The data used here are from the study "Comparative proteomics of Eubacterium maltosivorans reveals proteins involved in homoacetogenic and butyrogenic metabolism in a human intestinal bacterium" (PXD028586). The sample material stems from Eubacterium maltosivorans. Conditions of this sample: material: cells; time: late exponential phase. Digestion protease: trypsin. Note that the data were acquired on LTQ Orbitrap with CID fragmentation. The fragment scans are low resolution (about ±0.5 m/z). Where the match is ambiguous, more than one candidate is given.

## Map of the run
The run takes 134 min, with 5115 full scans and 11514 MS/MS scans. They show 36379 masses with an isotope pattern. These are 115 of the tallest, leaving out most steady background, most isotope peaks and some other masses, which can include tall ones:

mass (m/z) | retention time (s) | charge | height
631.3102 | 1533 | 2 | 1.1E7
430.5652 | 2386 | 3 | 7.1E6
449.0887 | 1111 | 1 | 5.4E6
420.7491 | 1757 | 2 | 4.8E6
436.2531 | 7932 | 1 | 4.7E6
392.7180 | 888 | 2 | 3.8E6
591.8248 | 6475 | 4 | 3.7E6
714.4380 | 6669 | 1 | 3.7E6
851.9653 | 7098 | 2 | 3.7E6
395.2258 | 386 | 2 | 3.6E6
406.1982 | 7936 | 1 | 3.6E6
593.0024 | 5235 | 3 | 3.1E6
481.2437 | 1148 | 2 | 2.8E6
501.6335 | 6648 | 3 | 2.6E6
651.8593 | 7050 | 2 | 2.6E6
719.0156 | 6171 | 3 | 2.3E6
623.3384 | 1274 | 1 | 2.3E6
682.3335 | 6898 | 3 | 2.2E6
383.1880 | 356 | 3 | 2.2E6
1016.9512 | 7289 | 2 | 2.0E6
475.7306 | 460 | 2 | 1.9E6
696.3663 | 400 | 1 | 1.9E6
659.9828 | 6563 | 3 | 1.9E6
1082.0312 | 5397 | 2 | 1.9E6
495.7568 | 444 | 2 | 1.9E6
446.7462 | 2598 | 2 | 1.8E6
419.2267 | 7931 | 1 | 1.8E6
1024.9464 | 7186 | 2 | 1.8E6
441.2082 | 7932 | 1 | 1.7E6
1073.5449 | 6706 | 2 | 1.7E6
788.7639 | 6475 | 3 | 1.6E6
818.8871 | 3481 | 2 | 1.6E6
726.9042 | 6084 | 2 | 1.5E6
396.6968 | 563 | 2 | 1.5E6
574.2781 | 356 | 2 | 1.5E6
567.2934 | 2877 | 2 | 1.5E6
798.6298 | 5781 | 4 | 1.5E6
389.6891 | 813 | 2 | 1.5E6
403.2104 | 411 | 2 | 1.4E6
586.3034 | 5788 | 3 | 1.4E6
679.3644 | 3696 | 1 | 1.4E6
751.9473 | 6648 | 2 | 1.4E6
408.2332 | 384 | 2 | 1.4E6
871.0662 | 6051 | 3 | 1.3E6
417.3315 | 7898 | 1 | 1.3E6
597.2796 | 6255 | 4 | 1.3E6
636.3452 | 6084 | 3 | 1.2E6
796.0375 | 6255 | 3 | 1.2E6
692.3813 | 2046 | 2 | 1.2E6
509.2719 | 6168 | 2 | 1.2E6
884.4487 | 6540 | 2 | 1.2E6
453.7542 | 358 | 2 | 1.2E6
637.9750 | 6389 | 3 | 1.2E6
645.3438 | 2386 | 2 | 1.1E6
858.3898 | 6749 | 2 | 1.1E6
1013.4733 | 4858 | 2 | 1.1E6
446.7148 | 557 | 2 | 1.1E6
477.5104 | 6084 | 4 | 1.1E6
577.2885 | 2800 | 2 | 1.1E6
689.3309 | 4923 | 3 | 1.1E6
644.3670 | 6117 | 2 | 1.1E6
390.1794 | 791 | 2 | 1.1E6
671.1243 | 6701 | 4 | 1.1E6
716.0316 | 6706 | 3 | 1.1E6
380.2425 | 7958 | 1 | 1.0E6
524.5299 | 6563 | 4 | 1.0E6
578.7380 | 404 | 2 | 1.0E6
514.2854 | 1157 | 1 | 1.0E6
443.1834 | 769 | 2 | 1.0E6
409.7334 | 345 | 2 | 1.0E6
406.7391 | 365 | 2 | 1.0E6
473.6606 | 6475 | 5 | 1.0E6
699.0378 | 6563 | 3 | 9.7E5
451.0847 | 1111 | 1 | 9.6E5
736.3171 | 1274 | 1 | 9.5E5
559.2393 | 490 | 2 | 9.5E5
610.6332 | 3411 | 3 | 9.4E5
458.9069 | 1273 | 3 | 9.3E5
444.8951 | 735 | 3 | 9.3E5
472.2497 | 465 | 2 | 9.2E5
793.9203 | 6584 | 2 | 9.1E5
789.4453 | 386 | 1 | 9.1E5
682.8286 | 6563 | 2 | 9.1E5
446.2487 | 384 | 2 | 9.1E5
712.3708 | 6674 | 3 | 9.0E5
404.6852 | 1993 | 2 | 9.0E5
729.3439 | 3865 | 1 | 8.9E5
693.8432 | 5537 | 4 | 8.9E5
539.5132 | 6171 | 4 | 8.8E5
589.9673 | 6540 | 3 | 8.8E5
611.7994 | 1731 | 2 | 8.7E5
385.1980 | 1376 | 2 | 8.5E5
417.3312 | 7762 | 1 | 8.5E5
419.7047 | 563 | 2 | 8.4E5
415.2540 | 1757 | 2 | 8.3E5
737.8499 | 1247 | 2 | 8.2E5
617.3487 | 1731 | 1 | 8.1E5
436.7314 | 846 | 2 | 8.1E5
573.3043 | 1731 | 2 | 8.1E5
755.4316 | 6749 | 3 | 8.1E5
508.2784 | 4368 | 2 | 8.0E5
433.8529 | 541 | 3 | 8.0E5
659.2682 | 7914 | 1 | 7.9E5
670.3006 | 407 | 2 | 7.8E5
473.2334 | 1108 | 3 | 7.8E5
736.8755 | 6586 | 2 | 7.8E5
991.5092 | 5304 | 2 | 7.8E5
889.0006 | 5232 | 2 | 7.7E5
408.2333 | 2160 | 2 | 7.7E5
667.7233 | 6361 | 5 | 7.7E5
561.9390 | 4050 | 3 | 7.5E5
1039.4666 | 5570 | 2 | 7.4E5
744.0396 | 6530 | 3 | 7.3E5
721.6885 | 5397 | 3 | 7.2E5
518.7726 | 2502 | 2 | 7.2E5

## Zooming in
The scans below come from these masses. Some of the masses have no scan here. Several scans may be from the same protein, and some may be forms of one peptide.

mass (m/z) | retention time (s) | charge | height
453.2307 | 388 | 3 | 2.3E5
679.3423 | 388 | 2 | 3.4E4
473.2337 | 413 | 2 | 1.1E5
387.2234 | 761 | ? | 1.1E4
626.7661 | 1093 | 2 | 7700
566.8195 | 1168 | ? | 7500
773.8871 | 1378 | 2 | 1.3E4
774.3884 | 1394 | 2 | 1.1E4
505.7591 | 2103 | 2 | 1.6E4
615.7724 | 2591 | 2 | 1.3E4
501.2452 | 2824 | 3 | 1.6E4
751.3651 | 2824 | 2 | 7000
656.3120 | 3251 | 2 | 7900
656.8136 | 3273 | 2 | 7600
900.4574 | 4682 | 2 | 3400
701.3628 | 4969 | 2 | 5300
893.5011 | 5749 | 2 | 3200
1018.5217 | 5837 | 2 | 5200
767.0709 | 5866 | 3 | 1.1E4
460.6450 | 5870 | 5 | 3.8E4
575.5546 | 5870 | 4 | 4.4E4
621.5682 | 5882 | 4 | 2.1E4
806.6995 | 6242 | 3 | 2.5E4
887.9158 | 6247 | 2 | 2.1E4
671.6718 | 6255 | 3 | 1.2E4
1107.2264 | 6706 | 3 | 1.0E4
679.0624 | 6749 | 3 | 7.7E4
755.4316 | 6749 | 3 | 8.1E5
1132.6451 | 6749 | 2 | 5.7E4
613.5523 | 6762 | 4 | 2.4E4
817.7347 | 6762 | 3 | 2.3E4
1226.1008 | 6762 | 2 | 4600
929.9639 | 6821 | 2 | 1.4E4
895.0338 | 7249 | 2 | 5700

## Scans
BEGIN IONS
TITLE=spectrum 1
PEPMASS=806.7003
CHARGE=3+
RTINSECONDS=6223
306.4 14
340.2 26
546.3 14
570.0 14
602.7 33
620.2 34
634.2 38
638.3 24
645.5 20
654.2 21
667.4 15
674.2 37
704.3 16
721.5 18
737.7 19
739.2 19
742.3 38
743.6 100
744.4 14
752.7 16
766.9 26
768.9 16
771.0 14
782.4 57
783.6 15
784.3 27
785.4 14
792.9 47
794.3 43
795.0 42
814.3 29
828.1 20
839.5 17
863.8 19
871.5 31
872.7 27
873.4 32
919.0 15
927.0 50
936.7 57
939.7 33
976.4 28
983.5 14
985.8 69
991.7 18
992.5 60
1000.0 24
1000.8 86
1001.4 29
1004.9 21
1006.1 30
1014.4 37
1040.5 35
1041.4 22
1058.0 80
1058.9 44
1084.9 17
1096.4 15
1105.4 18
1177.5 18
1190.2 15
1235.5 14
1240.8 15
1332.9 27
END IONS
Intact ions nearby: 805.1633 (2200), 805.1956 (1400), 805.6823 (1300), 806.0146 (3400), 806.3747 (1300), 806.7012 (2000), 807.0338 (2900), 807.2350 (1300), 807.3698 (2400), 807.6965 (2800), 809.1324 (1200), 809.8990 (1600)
Ranking: unknown

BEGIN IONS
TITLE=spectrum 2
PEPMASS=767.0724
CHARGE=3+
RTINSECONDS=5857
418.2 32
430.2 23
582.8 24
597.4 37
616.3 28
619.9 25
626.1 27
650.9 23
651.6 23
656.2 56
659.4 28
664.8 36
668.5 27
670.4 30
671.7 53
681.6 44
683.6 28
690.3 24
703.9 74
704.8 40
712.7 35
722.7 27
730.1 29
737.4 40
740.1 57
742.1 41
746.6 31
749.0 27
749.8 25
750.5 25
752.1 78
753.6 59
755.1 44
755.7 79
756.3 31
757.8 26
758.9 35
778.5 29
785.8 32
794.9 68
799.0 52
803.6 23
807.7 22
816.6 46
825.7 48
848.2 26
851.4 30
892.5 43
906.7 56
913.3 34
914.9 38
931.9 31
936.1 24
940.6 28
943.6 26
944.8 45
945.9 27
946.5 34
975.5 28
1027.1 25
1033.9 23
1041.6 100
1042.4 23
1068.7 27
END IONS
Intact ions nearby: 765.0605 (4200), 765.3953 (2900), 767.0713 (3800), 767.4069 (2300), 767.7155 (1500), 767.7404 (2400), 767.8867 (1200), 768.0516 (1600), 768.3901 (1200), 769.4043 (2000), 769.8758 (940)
Ranking:
- AFDHQLLDQSAEKIVETAKR | 99%
Marked peaks: y6 703.9 | y6 isotope 704.8 | b6 712.7 | y14 2+ 794.9 | b7-H2O 807.7 | y7 816.6 | b7 825.7 | y15 2+ 851.4 | b16 2+ 913.3 | b8 940.6 | y8 944.8 | y8 isotope 945.9 | b9 1068.7

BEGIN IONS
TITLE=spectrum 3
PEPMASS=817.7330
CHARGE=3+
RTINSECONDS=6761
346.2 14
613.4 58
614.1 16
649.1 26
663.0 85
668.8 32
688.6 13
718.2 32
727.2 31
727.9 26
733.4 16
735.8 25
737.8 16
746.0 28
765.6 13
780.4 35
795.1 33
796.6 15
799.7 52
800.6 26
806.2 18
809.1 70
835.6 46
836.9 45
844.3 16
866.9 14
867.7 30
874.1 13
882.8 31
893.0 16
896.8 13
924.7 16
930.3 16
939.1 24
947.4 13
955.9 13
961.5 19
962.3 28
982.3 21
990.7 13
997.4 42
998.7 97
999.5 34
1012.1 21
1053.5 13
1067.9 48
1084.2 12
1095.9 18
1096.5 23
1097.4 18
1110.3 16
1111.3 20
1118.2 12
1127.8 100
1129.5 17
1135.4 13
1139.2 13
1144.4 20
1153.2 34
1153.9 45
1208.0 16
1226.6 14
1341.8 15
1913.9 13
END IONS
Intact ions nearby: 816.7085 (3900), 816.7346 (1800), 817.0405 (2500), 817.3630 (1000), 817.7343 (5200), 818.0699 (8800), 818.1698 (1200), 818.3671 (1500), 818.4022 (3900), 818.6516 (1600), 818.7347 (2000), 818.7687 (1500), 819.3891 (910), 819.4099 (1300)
Ranking:
- SEELAHLSDKDVEYFEELGLK | 99%
Marked peaks: b3 346.2 | b11 2+ 613.4 | y10 2+ 614.1 | b12 2+ 663.0 | y6 688.6 | y12 2+ 735.8 | y19 3+ 746.0 | b7 780.4 | b14 2+ 809.1 | y7 835.6 | y14 2+ 836.9 | b8 867.7 | b15 2+ 882.8 | y15 2+ 893.0 | y16 2+ 961.5 | y17 2+ 997.4 | y8 998.7 | y8 isotope 999.5 | y18 2+ 1053.5 | b18 2+ 1067.9 | b19 2+ 1096.5 | y19 2+ 1118.2 | y9 1127.8 | b20-H2O 2+ 1144.4 | b20 2+ 1153.2 | y10 1226.6 | y11 1341.8

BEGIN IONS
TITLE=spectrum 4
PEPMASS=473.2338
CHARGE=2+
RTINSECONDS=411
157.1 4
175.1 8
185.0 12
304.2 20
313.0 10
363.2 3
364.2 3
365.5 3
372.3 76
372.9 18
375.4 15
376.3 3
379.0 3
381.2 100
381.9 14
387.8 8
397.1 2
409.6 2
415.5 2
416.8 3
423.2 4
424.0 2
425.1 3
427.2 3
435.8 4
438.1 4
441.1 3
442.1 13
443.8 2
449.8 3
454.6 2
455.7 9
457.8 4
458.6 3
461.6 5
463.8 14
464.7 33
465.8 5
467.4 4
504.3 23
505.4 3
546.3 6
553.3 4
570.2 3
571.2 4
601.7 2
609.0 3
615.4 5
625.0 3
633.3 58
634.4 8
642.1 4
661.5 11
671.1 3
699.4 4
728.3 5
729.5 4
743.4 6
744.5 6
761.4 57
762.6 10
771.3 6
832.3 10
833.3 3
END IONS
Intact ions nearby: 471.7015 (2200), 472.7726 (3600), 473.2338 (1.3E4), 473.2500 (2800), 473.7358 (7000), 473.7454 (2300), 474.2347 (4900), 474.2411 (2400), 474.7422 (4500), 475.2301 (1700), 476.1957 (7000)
Ranking:
- LAQEEAER | 99%
Marked peaks: y1 175.1 | b2 185.0 | y2 304.2 | b3 313.0 | y6-H2O 2+ 372.3 | y3 375.4 | y3 isotope 376.3 | y6 2+ 381.2 | b4-NH3 425.1 | b4 442.1 | parent-H2O 2+ 464.7 | y4 504.3 | y4 isotope 505.4 | b5-H2O 553.3 | b5 571.2 | y5 633.3 | y5 isotope 634.4 | y6 761.4 | y6 isotope 762.6 | b7 771.3 | y7 832.3 | y7 isotope 833.3

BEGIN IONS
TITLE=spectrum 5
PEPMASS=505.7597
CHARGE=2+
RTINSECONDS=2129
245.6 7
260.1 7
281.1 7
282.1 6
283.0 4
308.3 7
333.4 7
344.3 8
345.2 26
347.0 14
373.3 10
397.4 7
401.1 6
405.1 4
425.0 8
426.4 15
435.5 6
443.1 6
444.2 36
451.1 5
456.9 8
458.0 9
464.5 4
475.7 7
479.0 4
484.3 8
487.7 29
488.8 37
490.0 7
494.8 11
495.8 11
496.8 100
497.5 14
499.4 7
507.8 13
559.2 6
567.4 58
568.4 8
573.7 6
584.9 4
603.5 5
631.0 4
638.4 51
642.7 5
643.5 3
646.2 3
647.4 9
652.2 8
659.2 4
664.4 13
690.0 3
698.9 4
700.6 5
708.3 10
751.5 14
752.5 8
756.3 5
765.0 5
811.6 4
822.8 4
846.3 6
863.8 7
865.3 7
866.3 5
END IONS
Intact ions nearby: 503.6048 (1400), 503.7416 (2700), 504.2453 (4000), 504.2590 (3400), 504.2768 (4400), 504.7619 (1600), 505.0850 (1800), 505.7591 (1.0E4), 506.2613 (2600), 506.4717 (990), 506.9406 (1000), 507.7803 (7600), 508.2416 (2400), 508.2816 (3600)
Ranking:
- GSDLAGYTVK | 99%
Marked peaks: a4 345.2 | b4 373.3 | y8-H2O 2+ 425.0 | b5 444.2 | parent-H2O 2+ 496.8 | y5 567.4 | y5 isotope 568.4 | y6 638.4 | b7 664.4 | y7 751.5 | y7 isotope 752.5

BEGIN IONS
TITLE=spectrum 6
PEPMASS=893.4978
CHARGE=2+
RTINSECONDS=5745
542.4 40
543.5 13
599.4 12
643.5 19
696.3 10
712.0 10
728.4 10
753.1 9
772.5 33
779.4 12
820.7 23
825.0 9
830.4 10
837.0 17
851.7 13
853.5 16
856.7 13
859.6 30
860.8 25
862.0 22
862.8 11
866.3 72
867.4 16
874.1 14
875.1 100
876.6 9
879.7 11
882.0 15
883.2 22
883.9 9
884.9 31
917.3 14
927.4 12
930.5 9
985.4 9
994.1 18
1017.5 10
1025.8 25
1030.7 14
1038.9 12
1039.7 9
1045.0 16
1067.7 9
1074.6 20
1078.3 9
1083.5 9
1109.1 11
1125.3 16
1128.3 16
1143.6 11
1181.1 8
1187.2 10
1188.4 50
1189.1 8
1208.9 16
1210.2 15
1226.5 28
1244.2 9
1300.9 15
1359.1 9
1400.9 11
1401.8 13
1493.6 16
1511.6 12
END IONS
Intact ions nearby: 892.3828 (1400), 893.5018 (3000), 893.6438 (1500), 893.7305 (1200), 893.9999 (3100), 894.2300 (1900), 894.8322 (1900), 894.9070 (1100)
Ranking:
- ITGITILSQSETPGLGAK | 99%
Marked peaks: y6 542.4 | y6 isotope 543.5 | b6 599.4 | y7 643.5 | y8 772.5 | y9 859.6 | parent-H2O 2+ 884.9 | y11 1074.6 | b11 1143.6 | y13 1300.9 | y14 1401.8

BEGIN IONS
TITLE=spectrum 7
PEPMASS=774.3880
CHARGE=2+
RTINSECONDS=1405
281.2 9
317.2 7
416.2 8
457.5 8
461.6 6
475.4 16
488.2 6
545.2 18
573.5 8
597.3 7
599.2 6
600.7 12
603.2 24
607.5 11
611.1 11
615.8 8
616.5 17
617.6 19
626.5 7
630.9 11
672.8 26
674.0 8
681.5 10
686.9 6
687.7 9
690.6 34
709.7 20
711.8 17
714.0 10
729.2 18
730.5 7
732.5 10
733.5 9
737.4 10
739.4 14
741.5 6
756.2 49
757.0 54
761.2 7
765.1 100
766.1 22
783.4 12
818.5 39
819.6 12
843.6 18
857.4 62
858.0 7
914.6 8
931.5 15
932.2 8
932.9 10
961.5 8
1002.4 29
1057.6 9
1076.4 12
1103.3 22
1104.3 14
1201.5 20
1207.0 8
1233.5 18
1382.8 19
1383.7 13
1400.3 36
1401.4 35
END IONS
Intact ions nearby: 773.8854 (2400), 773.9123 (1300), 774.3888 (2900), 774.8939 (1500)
Ranking:
- ADQETALQSQQSIK selected as M+1 | 99%
Marked peaks: a4 416.2 | y4 475.4 | b5 545.2 | b6-NH3 599.2 | y5 603.2 | y6 690.6 | b7 729.2 | parent-H2O 2+ 765.1 | y7 818.5 | y7 isotope 819.6 | b8 857.4 | y8-NH3 914.6 | y8 931.5 | y9 1002.4 | y10 1103.3 | y10 isotope 1104.3 | b13 1400.3 | b13 isotope 1401.4

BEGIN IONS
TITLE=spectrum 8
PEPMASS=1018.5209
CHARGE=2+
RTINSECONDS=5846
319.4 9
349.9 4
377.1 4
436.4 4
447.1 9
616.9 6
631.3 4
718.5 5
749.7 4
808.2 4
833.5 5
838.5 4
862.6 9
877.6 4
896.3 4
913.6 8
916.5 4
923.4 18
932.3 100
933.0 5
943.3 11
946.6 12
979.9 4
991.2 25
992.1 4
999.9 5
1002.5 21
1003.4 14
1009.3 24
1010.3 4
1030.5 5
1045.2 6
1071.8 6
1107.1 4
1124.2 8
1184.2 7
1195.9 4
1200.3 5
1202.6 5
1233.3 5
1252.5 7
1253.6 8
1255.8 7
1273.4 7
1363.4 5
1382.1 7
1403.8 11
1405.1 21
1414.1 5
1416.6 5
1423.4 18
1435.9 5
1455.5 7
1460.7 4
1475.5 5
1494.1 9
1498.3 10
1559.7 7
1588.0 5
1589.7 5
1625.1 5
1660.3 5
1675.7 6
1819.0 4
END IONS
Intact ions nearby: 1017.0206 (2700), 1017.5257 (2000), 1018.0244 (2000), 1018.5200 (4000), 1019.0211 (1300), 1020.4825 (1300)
Ranking:
- TAPSGYGGAVEVLTGIDKDGK selected as M+1 | 90%
Marked peaks: y3 319.4 | y4 447.1 | y8 833.5 | y19 2+ 932.3 | y9 946.6 | parent-H2O 2+ 1009.3 | b13 1202.6 | y12-H2O 1255.8

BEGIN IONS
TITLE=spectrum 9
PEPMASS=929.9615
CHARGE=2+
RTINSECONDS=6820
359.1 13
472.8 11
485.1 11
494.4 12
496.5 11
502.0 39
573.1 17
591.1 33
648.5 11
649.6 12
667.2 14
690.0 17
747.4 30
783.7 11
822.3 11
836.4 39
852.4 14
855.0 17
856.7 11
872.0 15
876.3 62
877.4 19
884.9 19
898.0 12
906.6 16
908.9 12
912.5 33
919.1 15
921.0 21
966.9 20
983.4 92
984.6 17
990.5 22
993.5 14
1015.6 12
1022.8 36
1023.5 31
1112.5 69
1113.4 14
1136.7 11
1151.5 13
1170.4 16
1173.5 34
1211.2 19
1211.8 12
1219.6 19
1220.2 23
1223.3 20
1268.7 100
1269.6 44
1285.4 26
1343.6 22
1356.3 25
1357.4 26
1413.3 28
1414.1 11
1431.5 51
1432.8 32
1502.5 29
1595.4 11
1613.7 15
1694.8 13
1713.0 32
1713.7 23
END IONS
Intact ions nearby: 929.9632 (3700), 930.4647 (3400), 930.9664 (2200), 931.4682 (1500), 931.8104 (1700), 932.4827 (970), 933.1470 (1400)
Ranking:
- GVAEAYGVEFFDAGTVVK | 99%
Marked peaks: b6-H2O 573.1 | b6 591.1 | b8 747.4 | y8 836.4 | b9 876.3 | b9 isotope 877.4 | parent-H2O 2+ 921.0 | y9 983.4 | b10 1023.5 | y10 1112.5 | y10 isotope 1113.4 | b11 1170.4 | y12 1268.7 | y12 isotope 1269.6 | b12 1285.4 | y13 1431.5 | y14 1502.5 | b16 1613.7 | b17-H2O 1694.8

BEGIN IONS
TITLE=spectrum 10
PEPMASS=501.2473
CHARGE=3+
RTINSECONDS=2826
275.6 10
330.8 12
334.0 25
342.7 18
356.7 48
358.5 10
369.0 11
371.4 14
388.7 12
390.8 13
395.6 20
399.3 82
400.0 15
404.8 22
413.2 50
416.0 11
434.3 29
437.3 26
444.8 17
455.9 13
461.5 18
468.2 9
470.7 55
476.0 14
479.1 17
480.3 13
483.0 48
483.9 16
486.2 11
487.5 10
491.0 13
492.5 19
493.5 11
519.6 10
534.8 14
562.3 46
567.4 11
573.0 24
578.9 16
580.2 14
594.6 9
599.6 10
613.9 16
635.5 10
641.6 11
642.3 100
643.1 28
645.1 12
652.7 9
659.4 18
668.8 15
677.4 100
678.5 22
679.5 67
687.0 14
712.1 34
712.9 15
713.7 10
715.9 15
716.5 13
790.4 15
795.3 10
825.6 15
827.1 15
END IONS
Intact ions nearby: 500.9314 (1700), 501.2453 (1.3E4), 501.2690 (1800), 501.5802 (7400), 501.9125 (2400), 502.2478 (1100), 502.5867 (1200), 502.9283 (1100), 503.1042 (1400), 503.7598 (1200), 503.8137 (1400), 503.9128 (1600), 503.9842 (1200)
Ranking:
- AFDHQLLDQSAEK | 99%
Marked peaks: b3 334.0 | b6 2+ 356.7 | y7 2+ 395.6 | b7 2+ 413.2 | y4 434.3 | b8 2+ 470.7 | b9 2+ 534.8 | y5 562.3 | b11 2+ 613.9 | y11 2+ 642.3 | y6 677.4 | y12 2+ 715.9 | y7 790.4 | b7 825.6

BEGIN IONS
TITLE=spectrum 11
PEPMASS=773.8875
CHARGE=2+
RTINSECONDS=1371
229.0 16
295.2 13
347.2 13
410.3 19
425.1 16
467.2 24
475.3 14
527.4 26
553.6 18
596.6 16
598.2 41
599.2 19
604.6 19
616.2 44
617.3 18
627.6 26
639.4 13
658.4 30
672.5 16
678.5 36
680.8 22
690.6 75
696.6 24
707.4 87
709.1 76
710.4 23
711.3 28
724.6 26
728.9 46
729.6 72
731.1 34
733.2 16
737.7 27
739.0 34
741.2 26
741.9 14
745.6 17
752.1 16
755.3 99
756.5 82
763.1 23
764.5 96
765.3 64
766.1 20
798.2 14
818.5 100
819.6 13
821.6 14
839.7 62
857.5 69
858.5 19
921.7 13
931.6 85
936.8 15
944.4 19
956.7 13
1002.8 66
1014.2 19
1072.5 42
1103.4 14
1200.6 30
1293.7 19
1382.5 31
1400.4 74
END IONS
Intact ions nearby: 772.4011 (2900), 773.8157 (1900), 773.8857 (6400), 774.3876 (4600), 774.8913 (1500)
Ranking:
- ADQETALQSQQSIK | 99%
Marked peaks: y3 347.2 | y4 475.3 | b5-H2O 527.4 | b6-H2O 598.2 | b6 616.2 | b6 isotope 617.3 | y6 690.6 | b7-H2O 711.3 | b7 or y13-H2O 2+ 729.6 | parent-H2O 2+ 764.5 | y7 818.5 | y7 isotope 819.6 | b8 857.5 | b8 isotope 858.5 | y8 931.6 | b9 944.4 | y9 1002.8 | b10 1072.5 | y10 1103.4 | b11 1200.6

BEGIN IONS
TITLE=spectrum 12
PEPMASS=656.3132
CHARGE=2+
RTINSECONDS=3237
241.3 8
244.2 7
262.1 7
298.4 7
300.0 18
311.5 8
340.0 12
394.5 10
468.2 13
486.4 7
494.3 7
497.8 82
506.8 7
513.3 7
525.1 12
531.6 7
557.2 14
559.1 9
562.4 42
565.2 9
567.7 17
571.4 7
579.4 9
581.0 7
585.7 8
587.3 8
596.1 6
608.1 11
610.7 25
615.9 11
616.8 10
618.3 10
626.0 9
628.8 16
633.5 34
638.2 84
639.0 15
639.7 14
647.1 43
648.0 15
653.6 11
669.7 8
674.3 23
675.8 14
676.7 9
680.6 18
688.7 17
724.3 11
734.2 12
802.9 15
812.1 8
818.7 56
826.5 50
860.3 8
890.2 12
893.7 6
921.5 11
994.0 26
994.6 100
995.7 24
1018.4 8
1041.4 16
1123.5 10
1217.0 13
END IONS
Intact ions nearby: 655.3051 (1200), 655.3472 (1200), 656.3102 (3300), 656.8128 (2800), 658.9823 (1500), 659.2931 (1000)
Ranking:
- STEPAFQEQFK | 99%
Marked peaks: b5-H2O 468.2 | b5 486.4 | y8 2+ 497.8 | y9 2+ 562.4 | b6 633.5 | parent-H2O 2+ 647.1 | y6 826.5 | y8 994.6 | y8 isotope 995.7 | b9 1018.4 | y9 1123.5

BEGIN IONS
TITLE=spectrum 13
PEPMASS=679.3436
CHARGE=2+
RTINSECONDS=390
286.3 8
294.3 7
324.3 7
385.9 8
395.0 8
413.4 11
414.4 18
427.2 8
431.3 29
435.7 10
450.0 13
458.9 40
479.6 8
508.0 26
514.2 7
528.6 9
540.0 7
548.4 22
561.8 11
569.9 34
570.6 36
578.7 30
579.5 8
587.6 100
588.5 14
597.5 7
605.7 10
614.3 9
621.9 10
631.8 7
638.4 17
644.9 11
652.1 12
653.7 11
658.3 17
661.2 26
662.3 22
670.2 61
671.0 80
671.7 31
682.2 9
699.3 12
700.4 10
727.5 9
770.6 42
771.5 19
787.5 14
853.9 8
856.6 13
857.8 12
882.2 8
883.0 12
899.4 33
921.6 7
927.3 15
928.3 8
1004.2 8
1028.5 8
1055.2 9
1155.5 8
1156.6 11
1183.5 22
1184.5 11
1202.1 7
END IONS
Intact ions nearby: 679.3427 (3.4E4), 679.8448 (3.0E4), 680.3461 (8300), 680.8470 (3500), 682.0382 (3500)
Ranking:
- LAQEEAERQQR | 99%
Marked peaks: y2-NH3 286.3 | a4 or y3-NH3 414.4 | y3 431.3 | y7 2+ 458.9 | y4 or y9 2+ 587.6 | parent-H2O 2+ 670.2 | y6 787.5 | y8-NH3 1028.5 | y9-NH3 1156.6 | b10 1183.5 | b10 isotope 1184.5

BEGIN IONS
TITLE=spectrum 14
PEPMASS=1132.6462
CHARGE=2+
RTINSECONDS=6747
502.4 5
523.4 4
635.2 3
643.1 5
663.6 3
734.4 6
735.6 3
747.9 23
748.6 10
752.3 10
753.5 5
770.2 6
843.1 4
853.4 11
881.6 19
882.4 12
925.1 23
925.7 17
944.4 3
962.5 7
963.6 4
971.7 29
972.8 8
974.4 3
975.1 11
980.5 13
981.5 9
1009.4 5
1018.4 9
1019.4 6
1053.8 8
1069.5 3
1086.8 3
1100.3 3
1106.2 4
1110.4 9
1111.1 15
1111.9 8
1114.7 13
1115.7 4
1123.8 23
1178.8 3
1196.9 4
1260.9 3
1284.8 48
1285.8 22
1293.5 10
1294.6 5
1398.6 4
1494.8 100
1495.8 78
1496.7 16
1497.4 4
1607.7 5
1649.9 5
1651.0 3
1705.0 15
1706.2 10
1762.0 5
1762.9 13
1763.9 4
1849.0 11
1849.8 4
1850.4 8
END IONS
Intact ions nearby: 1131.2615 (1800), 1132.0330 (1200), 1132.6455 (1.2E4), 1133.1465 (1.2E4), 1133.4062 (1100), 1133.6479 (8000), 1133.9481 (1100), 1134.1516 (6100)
Ranking:
- TGASVSGPIPLPTDKEVITILR | 99%
Marked peaks: y4 502.4 | y11 2+ 643.1 | y13 2+ 747.9 | b9-H2O 752.3 | b9-H2O isotope 753.5 | b9 770.2 | y15 2+ 853.4 | y16 2+ 881.6 | y17 2+ 925.1 | b11-H2O 962.5 | b11-H2O isotope 963.6 | y8 971.7 | y8 isotope 972.8 | y18 2+ 974.4 | b11 980.5 | b11 isotope 981.5 | y19 2+ 1018.4 | y20 2+ 1053.8 | y9-NH3 1069.5 | y9 1086.8 | parent-H2O 2+ 1123.8 | b13 1178.8 | y11 1284.8 | y11 isotope 1285.8 | b14 1293.5 | b14 isotope 1294.6 | y13 1494.8 | y13 isotope 1495.8 | b17 1649.9 | b17 isotope 1651.0 | y15 1705.0 | y15 isotope 1706.2 | y16 1762.0 | b18 1762.9 | b18 isotope 1763.9 | y17 1849.0

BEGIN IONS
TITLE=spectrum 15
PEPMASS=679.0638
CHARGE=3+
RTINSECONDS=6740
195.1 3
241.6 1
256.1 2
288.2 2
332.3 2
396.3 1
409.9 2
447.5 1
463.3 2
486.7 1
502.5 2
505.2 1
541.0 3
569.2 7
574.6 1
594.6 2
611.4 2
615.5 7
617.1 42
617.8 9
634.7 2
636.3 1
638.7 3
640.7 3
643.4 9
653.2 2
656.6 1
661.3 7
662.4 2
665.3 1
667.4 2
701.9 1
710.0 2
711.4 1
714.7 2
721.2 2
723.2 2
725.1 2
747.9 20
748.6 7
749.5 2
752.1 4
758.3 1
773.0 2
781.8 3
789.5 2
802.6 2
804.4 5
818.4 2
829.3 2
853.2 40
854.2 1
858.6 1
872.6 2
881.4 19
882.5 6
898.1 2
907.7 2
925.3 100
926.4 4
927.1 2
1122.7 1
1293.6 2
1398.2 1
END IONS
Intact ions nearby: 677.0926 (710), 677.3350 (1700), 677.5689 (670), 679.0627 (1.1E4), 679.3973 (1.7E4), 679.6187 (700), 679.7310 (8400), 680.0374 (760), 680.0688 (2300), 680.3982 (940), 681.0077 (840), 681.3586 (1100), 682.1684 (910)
Against scan 14, the neutral mass is about 229.11 Da lighter. The two peak together, so the shorter may have broken off the longer in the ion source. Shared peaks include scan 14's y4, y11 2+, y13 2+, y15 2+, y16 2+ and y17 2+.
Ranking:
- SVSGPIPLPTDKEVITILR | 99%
Marked peaks: y2 288.2 | y4 502.5 | y15 3+ 569.2 | y5 615.5 | y17 3+ 617.1 | b7 638.7 | y11 2+ 643.4 | y6 714.7 | y13 2+ 747.9 | y15 2+ 853.2 | y16 2+ 881.4 | y17 2+ 925.3

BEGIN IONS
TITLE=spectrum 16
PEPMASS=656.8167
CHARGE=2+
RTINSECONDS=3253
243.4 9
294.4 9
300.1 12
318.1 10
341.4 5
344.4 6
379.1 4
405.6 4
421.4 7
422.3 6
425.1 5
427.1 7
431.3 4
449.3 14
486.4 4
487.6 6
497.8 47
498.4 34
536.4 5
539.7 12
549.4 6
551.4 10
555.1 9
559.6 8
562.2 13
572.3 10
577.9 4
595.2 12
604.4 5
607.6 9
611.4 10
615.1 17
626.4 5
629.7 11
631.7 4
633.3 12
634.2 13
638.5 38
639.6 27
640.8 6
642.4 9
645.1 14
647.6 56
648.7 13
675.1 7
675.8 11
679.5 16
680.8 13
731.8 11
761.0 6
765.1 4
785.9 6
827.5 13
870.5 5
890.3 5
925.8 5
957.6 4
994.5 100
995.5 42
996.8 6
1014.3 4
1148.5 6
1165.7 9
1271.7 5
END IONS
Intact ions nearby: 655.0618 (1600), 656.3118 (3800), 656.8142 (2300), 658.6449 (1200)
Ranking:
- STEPAFQEQFK selected as M+1 | 99%
Marked peaks: y2 294.4 | b3-H2O 300.1 | b3 318.1 | y7 2+ 449.3 | b5 486.4 | y8 2+ 497.8 | y4 551.4 | y9 2+ 562.2 | b6 633.3 | parent-H2O 2+ 647.6 | y5 679.5 | b8 890.3 | y8 994.5 | y8 isotope 995.5 | b10-NH3 1148.5 | b10 1165.7

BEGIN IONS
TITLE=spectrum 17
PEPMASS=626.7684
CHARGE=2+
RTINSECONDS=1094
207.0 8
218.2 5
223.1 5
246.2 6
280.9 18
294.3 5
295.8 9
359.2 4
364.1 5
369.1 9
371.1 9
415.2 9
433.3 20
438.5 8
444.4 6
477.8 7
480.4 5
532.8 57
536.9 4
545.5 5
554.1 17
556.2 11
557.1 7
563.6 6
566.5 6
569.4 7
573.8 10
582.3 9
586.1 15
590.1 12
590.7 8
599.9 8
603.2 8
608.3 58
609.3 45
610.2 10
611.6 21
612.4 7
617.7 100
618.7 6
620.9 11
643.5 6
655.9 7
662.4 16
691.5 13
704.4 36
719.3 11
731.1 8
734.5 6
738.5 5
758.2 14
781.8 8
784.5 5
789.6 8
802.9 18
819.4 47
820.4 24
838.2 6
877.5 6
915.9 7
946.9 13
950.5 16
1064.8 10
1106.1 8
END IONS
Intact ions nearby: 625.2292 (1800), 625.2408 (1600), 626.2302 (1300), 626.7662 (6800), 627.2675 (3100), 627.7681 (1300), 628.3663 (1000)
Ranking:
- GMNMDAAEGQTK | 99%
Marked peaks: y3-NH3 359.2 | y4 433.3 | y10 2+ 532.8 | b6-NH3 603.2 | parent-H2O 2+ 617.7 | b7 691.5 | y7 704.4 | y8 819.4 | b9 877.5 | y9 950.5

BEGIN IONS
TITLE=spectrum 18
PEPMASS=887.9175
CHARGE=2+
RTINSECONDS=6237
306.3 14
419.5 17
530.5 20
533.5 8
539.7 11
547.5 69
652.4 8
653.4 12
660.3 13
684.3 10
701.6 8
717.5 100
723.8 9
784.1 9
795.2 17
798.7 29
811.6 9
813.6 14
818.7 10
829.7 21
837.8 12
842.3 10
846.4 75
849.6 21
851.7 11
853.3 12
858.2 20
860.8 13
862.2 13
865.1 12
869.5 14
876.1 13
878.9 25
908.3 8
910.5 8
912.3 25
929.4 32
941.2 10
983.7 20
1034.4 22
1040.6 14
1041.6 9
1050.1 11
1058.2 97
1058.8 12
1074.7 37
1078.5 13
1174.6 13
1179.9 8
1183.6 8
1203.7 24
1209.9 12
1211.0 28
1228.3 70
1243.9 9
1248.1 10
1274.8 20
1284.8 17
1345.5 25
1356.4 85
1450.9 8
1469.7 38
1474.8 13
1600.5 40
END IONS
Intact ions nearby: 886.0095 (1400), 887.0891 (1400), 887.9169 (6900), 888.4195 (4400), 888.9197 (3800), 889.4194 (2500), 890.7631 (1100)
Ranking:
- NADEAAEDLEGLQIMR | 99%
Marked peaks: y2 306.3 | y3 419.5 | y4 547.5 | y5 660.3 | b7-NH3 684.3 | y6 717.5 | y7 846.4 | parent-H2O 2+ 878.9 | b9-NH3 912.3 | b9 929.4 | b10-H2O 1040.6 | b10-H2O isotope 1041.6 | b10 1058.2 | y9 1074.7 | y10 1203.7 | b12 1228.3 | y11 1274.8 | y12 1345.5 | b13 1356.4 | b14 1469.7 | y13 1474.8 | b15 1600.5

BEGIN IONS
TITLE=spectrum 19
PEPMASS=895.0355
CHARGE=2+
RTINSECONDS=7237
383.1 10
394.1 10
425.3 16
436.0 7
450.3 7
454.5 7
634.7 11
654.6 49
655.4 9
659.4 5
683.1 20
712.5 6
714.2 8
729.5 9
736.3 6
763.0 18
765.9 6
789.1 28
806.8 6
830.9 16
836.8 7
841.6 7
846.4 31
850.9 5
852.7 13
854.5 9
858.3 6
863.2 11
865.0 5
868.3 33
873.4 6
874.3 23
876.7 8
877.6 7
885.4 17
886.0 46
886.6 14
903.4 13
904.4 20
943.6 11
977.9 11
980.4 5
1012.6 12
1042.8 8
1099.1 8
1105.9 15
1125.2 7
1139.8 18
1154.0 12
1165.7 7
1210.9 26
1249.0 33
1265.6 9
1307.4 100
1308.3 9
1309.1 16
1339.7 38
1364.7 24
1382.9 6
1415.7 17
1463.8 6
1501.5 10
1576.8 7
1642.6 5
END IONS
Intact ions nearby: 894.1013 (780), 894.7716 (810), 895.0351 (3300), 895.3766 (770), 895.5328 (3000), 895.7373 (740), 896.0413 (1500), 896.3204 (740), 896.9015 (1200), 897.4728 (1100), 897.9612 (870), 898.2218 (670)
Ranking:
- VLLVGPPPLGPIADGVFK | 99%
Marked peaks: b4 425.3 | y4 450.3 | y13 2+ 654.6 | b7-NH3 659.4 | y14 2+ 683.1 | y16 2+ 789.1 | y8 846.4 | parent-H2O 2+ 886.0 | y9 903.4 | b10 943.6 | y13 1307.4 | y13 isotope 1308.3 | b14 1339.7 | y14 1364.7 | y15 1463.8 | y16 1576.8

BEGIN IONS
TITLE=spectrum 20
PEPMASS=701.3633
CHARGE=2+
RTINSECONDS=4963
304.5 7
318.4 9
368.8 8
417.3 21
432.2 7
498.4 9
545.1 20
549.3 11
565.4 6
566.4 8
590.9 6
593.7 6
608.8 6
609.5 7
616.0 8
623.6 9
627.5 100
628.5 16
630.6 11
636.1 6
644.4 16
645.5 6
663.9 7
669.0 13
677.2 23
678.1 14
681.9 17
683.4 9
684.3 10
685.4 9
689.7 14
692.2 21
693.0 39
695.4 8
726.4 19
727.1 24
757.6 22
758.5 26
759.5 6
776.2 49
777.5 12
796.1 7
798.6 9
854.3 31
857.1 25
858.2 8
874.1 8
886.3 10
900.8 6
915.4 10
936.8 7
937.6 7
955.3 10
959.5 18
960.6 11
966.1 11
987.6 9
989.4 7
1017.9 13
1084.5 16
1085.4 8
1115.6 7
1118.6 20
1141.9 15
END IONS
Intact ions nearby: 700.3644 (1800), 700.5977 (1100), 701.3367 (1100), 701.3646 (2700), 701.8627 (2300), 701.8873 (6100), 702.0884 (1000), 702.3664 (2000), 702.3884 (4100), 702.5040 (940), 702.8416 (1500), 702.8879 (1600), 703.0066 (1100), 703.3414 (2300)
Ranking:
- N(deam)GIETELVQVGNK | 95%
Marked peaks: y3 318.4 | y4 417.3 | b5-H2O 498.4 | y5 545.1 | b6-H2O or y6-NH3 627.5 | y6 644.4 | y7 757.6 | b7 758.5 | b7 isotope 759.5 | y9 987.6 | b10 1084.5 | b10 isotope 1085.4

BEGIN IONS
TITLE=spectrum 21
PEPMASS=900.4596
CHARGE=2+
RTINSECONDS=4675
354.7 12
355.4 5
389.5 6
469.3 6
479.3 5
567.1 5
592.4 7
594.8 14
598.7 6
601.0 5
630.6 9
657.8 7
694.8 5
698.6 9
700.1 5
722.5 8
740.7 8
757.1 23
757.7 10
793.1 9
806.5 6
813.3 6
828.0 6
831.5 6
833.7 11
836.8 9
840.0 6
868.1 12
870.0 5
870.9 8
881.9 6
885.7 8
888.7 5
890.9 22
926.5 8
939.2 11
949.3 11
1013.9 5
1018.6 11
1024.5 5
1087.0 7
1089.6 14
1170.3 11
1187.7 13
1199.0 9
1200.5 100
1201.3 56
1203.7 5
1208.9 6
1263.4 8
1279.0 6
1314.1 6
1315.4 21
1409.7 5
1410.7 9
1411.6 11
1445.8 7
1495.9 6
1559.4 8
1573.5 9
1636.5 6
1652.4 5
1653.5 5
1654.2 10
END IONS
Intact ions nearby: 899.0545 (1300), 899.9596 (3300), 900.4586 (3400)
Ranking:
- LIEENPGDDSVQILEK selected as M+1 | 55%
- another sequence or form | 45%
Marked peaks: y11 2+ 601.0 | y5 630.6 | y12 2+ 657.8 | y13 2+ 722.5 | parent-H2O 2+ 890.9 | y11 1200.5 | b13 1410.7

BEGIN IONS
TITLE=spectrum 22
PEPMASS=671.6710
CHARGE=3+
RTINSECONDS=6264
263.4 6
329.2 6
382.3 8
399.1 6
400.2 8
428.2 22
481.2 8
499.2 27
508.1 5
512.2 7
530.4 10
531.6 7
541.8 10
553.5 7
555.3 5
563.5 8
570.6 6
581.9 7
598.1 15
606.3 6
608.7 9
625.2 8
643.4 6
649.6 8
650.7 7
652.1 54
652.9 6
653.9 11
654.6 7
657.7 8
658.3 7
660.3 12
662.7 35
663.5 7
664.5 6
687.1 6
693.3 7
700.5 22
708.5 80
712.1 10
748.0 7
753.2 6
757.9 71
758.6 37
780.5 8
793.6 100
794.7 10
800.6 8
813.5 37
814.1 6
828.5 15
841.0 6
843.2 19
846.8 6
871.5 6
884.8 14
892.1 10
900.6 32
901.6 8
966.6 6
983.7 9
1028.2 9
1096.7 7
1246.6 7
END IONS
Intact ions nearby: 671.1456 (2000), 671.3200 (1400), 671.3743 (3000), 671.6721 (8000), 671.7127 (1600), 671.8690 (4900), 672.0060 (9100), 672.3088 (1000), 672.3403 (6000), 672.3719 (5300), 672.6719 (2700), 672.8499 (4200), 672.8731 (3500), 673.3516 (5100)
Ranking:
- GGVDVAVIPDEMVAAERER | 90%
Marked peaks: b4 329.2 | a5 400.2 | b5 428.2 | b6 499.2 | b7 598.1 | y11 2+ 652.1 | y5 660.3 | b8-H2O 693.3 | y12 2+ 708.5 | y13 2+ 757.9 | y14 2+ 793.6 | y7-NH3 813.5 | y15 2+ 843.2 | y16 2+ 900.6

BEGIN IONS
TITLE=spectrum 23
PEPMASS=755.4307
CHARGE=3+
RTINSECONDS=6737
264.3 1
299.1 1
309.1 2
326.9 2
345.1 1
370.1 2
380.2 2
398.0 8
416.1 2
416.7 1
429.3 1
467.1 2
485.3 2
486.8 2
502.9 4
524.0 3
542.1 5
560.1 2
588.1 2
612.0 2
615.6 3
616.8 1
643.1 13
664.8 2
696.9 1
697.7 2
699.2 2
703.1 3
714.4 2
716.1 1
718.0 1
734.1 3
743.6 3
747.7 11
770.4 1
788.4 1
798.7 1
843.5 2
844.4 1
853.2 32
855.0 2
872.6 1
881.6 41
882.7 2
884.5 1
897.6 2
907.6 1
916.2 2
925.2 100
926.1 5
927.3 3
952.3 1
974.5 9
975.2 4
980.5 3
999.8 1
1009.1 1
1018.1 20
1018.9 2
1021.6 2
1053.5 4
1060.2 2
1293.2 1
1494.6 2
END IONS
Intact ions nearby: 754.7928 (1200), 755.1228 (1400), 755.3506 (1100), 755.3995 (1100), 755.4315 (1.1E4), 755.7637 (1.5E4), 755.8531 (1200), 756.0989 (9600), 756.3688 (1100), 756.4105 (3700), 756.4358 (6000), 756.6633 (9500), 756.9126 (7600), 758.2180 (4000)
Same neutral mass as scan 14, at another charge and at about the same time. Shared peaks include scan 14's y11 2+, y13 2+, y15 2+, y16 2+, y17 2+, y18 2+, y19 2+ and y20 2+.
Ranking:
- TGASVSGPIPLPTDKEVITILR | 99%
Marked peaks: b5-H2O 398.0 | b5 416.1 | b7-H2O 542.1 | y11 2+ 643.1 | y6 714.4 | y13 2+ 747.7 | y15 2+ 853.2 | y16 2+ 881.6 | y17 2+ 925.2 | y18 2+ 974.5 | b11 980.5 | y19 2+ 1018.1 | y20 2+ 1053.5

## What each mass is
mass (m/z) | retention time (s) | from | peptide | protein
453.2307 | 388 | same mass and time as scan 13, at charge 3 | LAQEEAERQQR | Peptidase (A0A4P9C6T5)
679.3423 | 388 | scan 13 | LAQEEAERQQR | Peptidase (A0A4P9C6T5)
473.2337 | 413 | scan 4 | LAQEEAER | Peptidase (A0A4P9C6T5)
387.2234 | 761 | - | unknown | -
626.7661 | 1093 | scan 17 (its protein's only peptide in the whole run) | GMNMDAAEGQTK | ffh (rests on one peptide)
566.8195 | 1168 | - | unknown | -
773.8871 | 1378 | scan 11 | ADQETALQSQQSIK | Peptidase (A0A4P9C6T5)
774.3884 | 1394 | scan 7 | ADQETALQSQQSIK selected as M+1 | Peptidase (A0A4P9C6T5)
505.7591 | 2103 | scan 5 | GSDLAGYTVK | rnfG
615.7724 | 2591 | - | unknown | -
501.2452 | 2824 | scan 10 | AFDHQLLDQSAEK | rpsJ
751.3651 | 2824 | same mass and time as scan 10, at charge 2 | AFDHQLLDQSAEK | rpsJ
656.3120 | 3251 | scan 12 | STEPAFQEQFK | rnfG
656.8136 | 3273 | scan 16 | STEPAFQEQFK selected as M+1 | rnfG
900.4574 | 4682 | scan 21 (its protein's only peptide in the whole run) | LIEENPGDDSVQILEK selected as M+1 (uncertain) | Uncharacterized protein (A0A4P9C828), if the peptide is right (rests on one peptide)
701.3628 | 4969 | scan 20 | N(deam)GIETELVQVGNK | Flavodoxin family protein (A0A4P9C6P8)
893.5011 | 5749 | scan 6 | ITGITILSQSETPGLGAK | rnfG
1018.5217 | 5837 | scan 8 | TAPSGYGGAVEVLTGIDKDGK selected as M+1 | rnfG
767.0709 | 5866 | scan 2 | AFDHQLLDQSAEKIVETAKR | rpsJ
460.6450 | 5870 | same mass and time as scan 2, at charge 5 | AFDHQLLDQSAEKIVETAKR | rpsJ
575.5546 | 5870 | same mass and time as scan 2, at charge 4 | AFDHQLLDQSAEKIVETAKR | rpsJ
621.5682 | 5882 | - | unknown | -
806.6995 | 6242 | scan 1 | unknown | -
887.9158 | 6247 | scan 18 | NADEAAEDLEGLQIMR | Flavodoxin family protein (A0A4P9C6P8)
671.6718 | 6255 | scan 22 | GGVDVAVIPDEMVAAERER | Class II aldolase/adducin family protein (A0A4P9CCZ1)
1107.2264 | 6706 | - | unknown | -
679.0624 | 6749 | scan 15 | SVSGPIPLPTDKEVITILR | rpsJ
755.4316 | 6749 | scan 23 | TGASVSGPIPLPTDKEVITILR | rpsJ
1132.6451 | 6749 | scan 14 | TGASVSGPIPLPTDKEVITILR | rpsJ
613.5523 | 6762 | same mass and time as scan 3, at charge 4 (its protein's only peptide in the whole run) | SEELAHLSDKDVEYFEELGLK | Protein-tyrosine-phosphatase (A0A4P9CCE5) (rests on one peptide)
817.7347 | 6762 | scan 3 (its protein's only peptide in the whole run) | SEELAHLSDKDVEYFEELGLK | Protein-tyrosine-phosphatase (A0A4P9CCE5) (rests on one peptide)
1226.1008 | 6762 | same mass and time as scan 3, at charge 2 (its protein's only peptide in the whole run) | SEELAHLSDKDVEYFEELGLK | Protein-tyrosine-phosphatase (A0A4P9CCE5) (rests on one peptide)
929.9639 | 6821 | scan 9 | GVAEAYGVEFFDAGTVVK | Arylesterase (A0A2A5T9X8)
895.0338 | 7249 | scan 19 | VLLVGPPPLGPIADGVFK | Arylesterase (A0A2A5T9X8)

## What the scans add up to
- Scans 2, 10, 14, 15 and 23: 4 peptides of Small ribosomal subunit protein uS10 (rpsJ, A0A4P9C8C3). These scans cover residues 12-53 of its 102 residues.
- Scans 4, 7, 11 and 13: 3 peptides of Peptidase (CPZ25_007720, A0A4P9C6T5). These scans cover residues 186-199 and 249-259 of its 424 residues.
- Scans 5, 6, 8, 12 and 16: 4 peptides of Ion-translocating oxidoreductase complex subunit G (rnfG, A0A4P9C5Q7). These scans cover residues 95-154 of its 209 residues.
- Scans 9 and 19: 2 peptides of Arylesterase (CPZ25_004990, A0A2A5T9X8). These scans cover residues 132-149 and 168-185 of its 215 residues.
- Scans 18 and 20: 2 peptides of Flavodoxin family protein (CPZ25_007405, A0A4P9C6P8). These scans cover residues 30-42 and 155-170 of its 205 residues.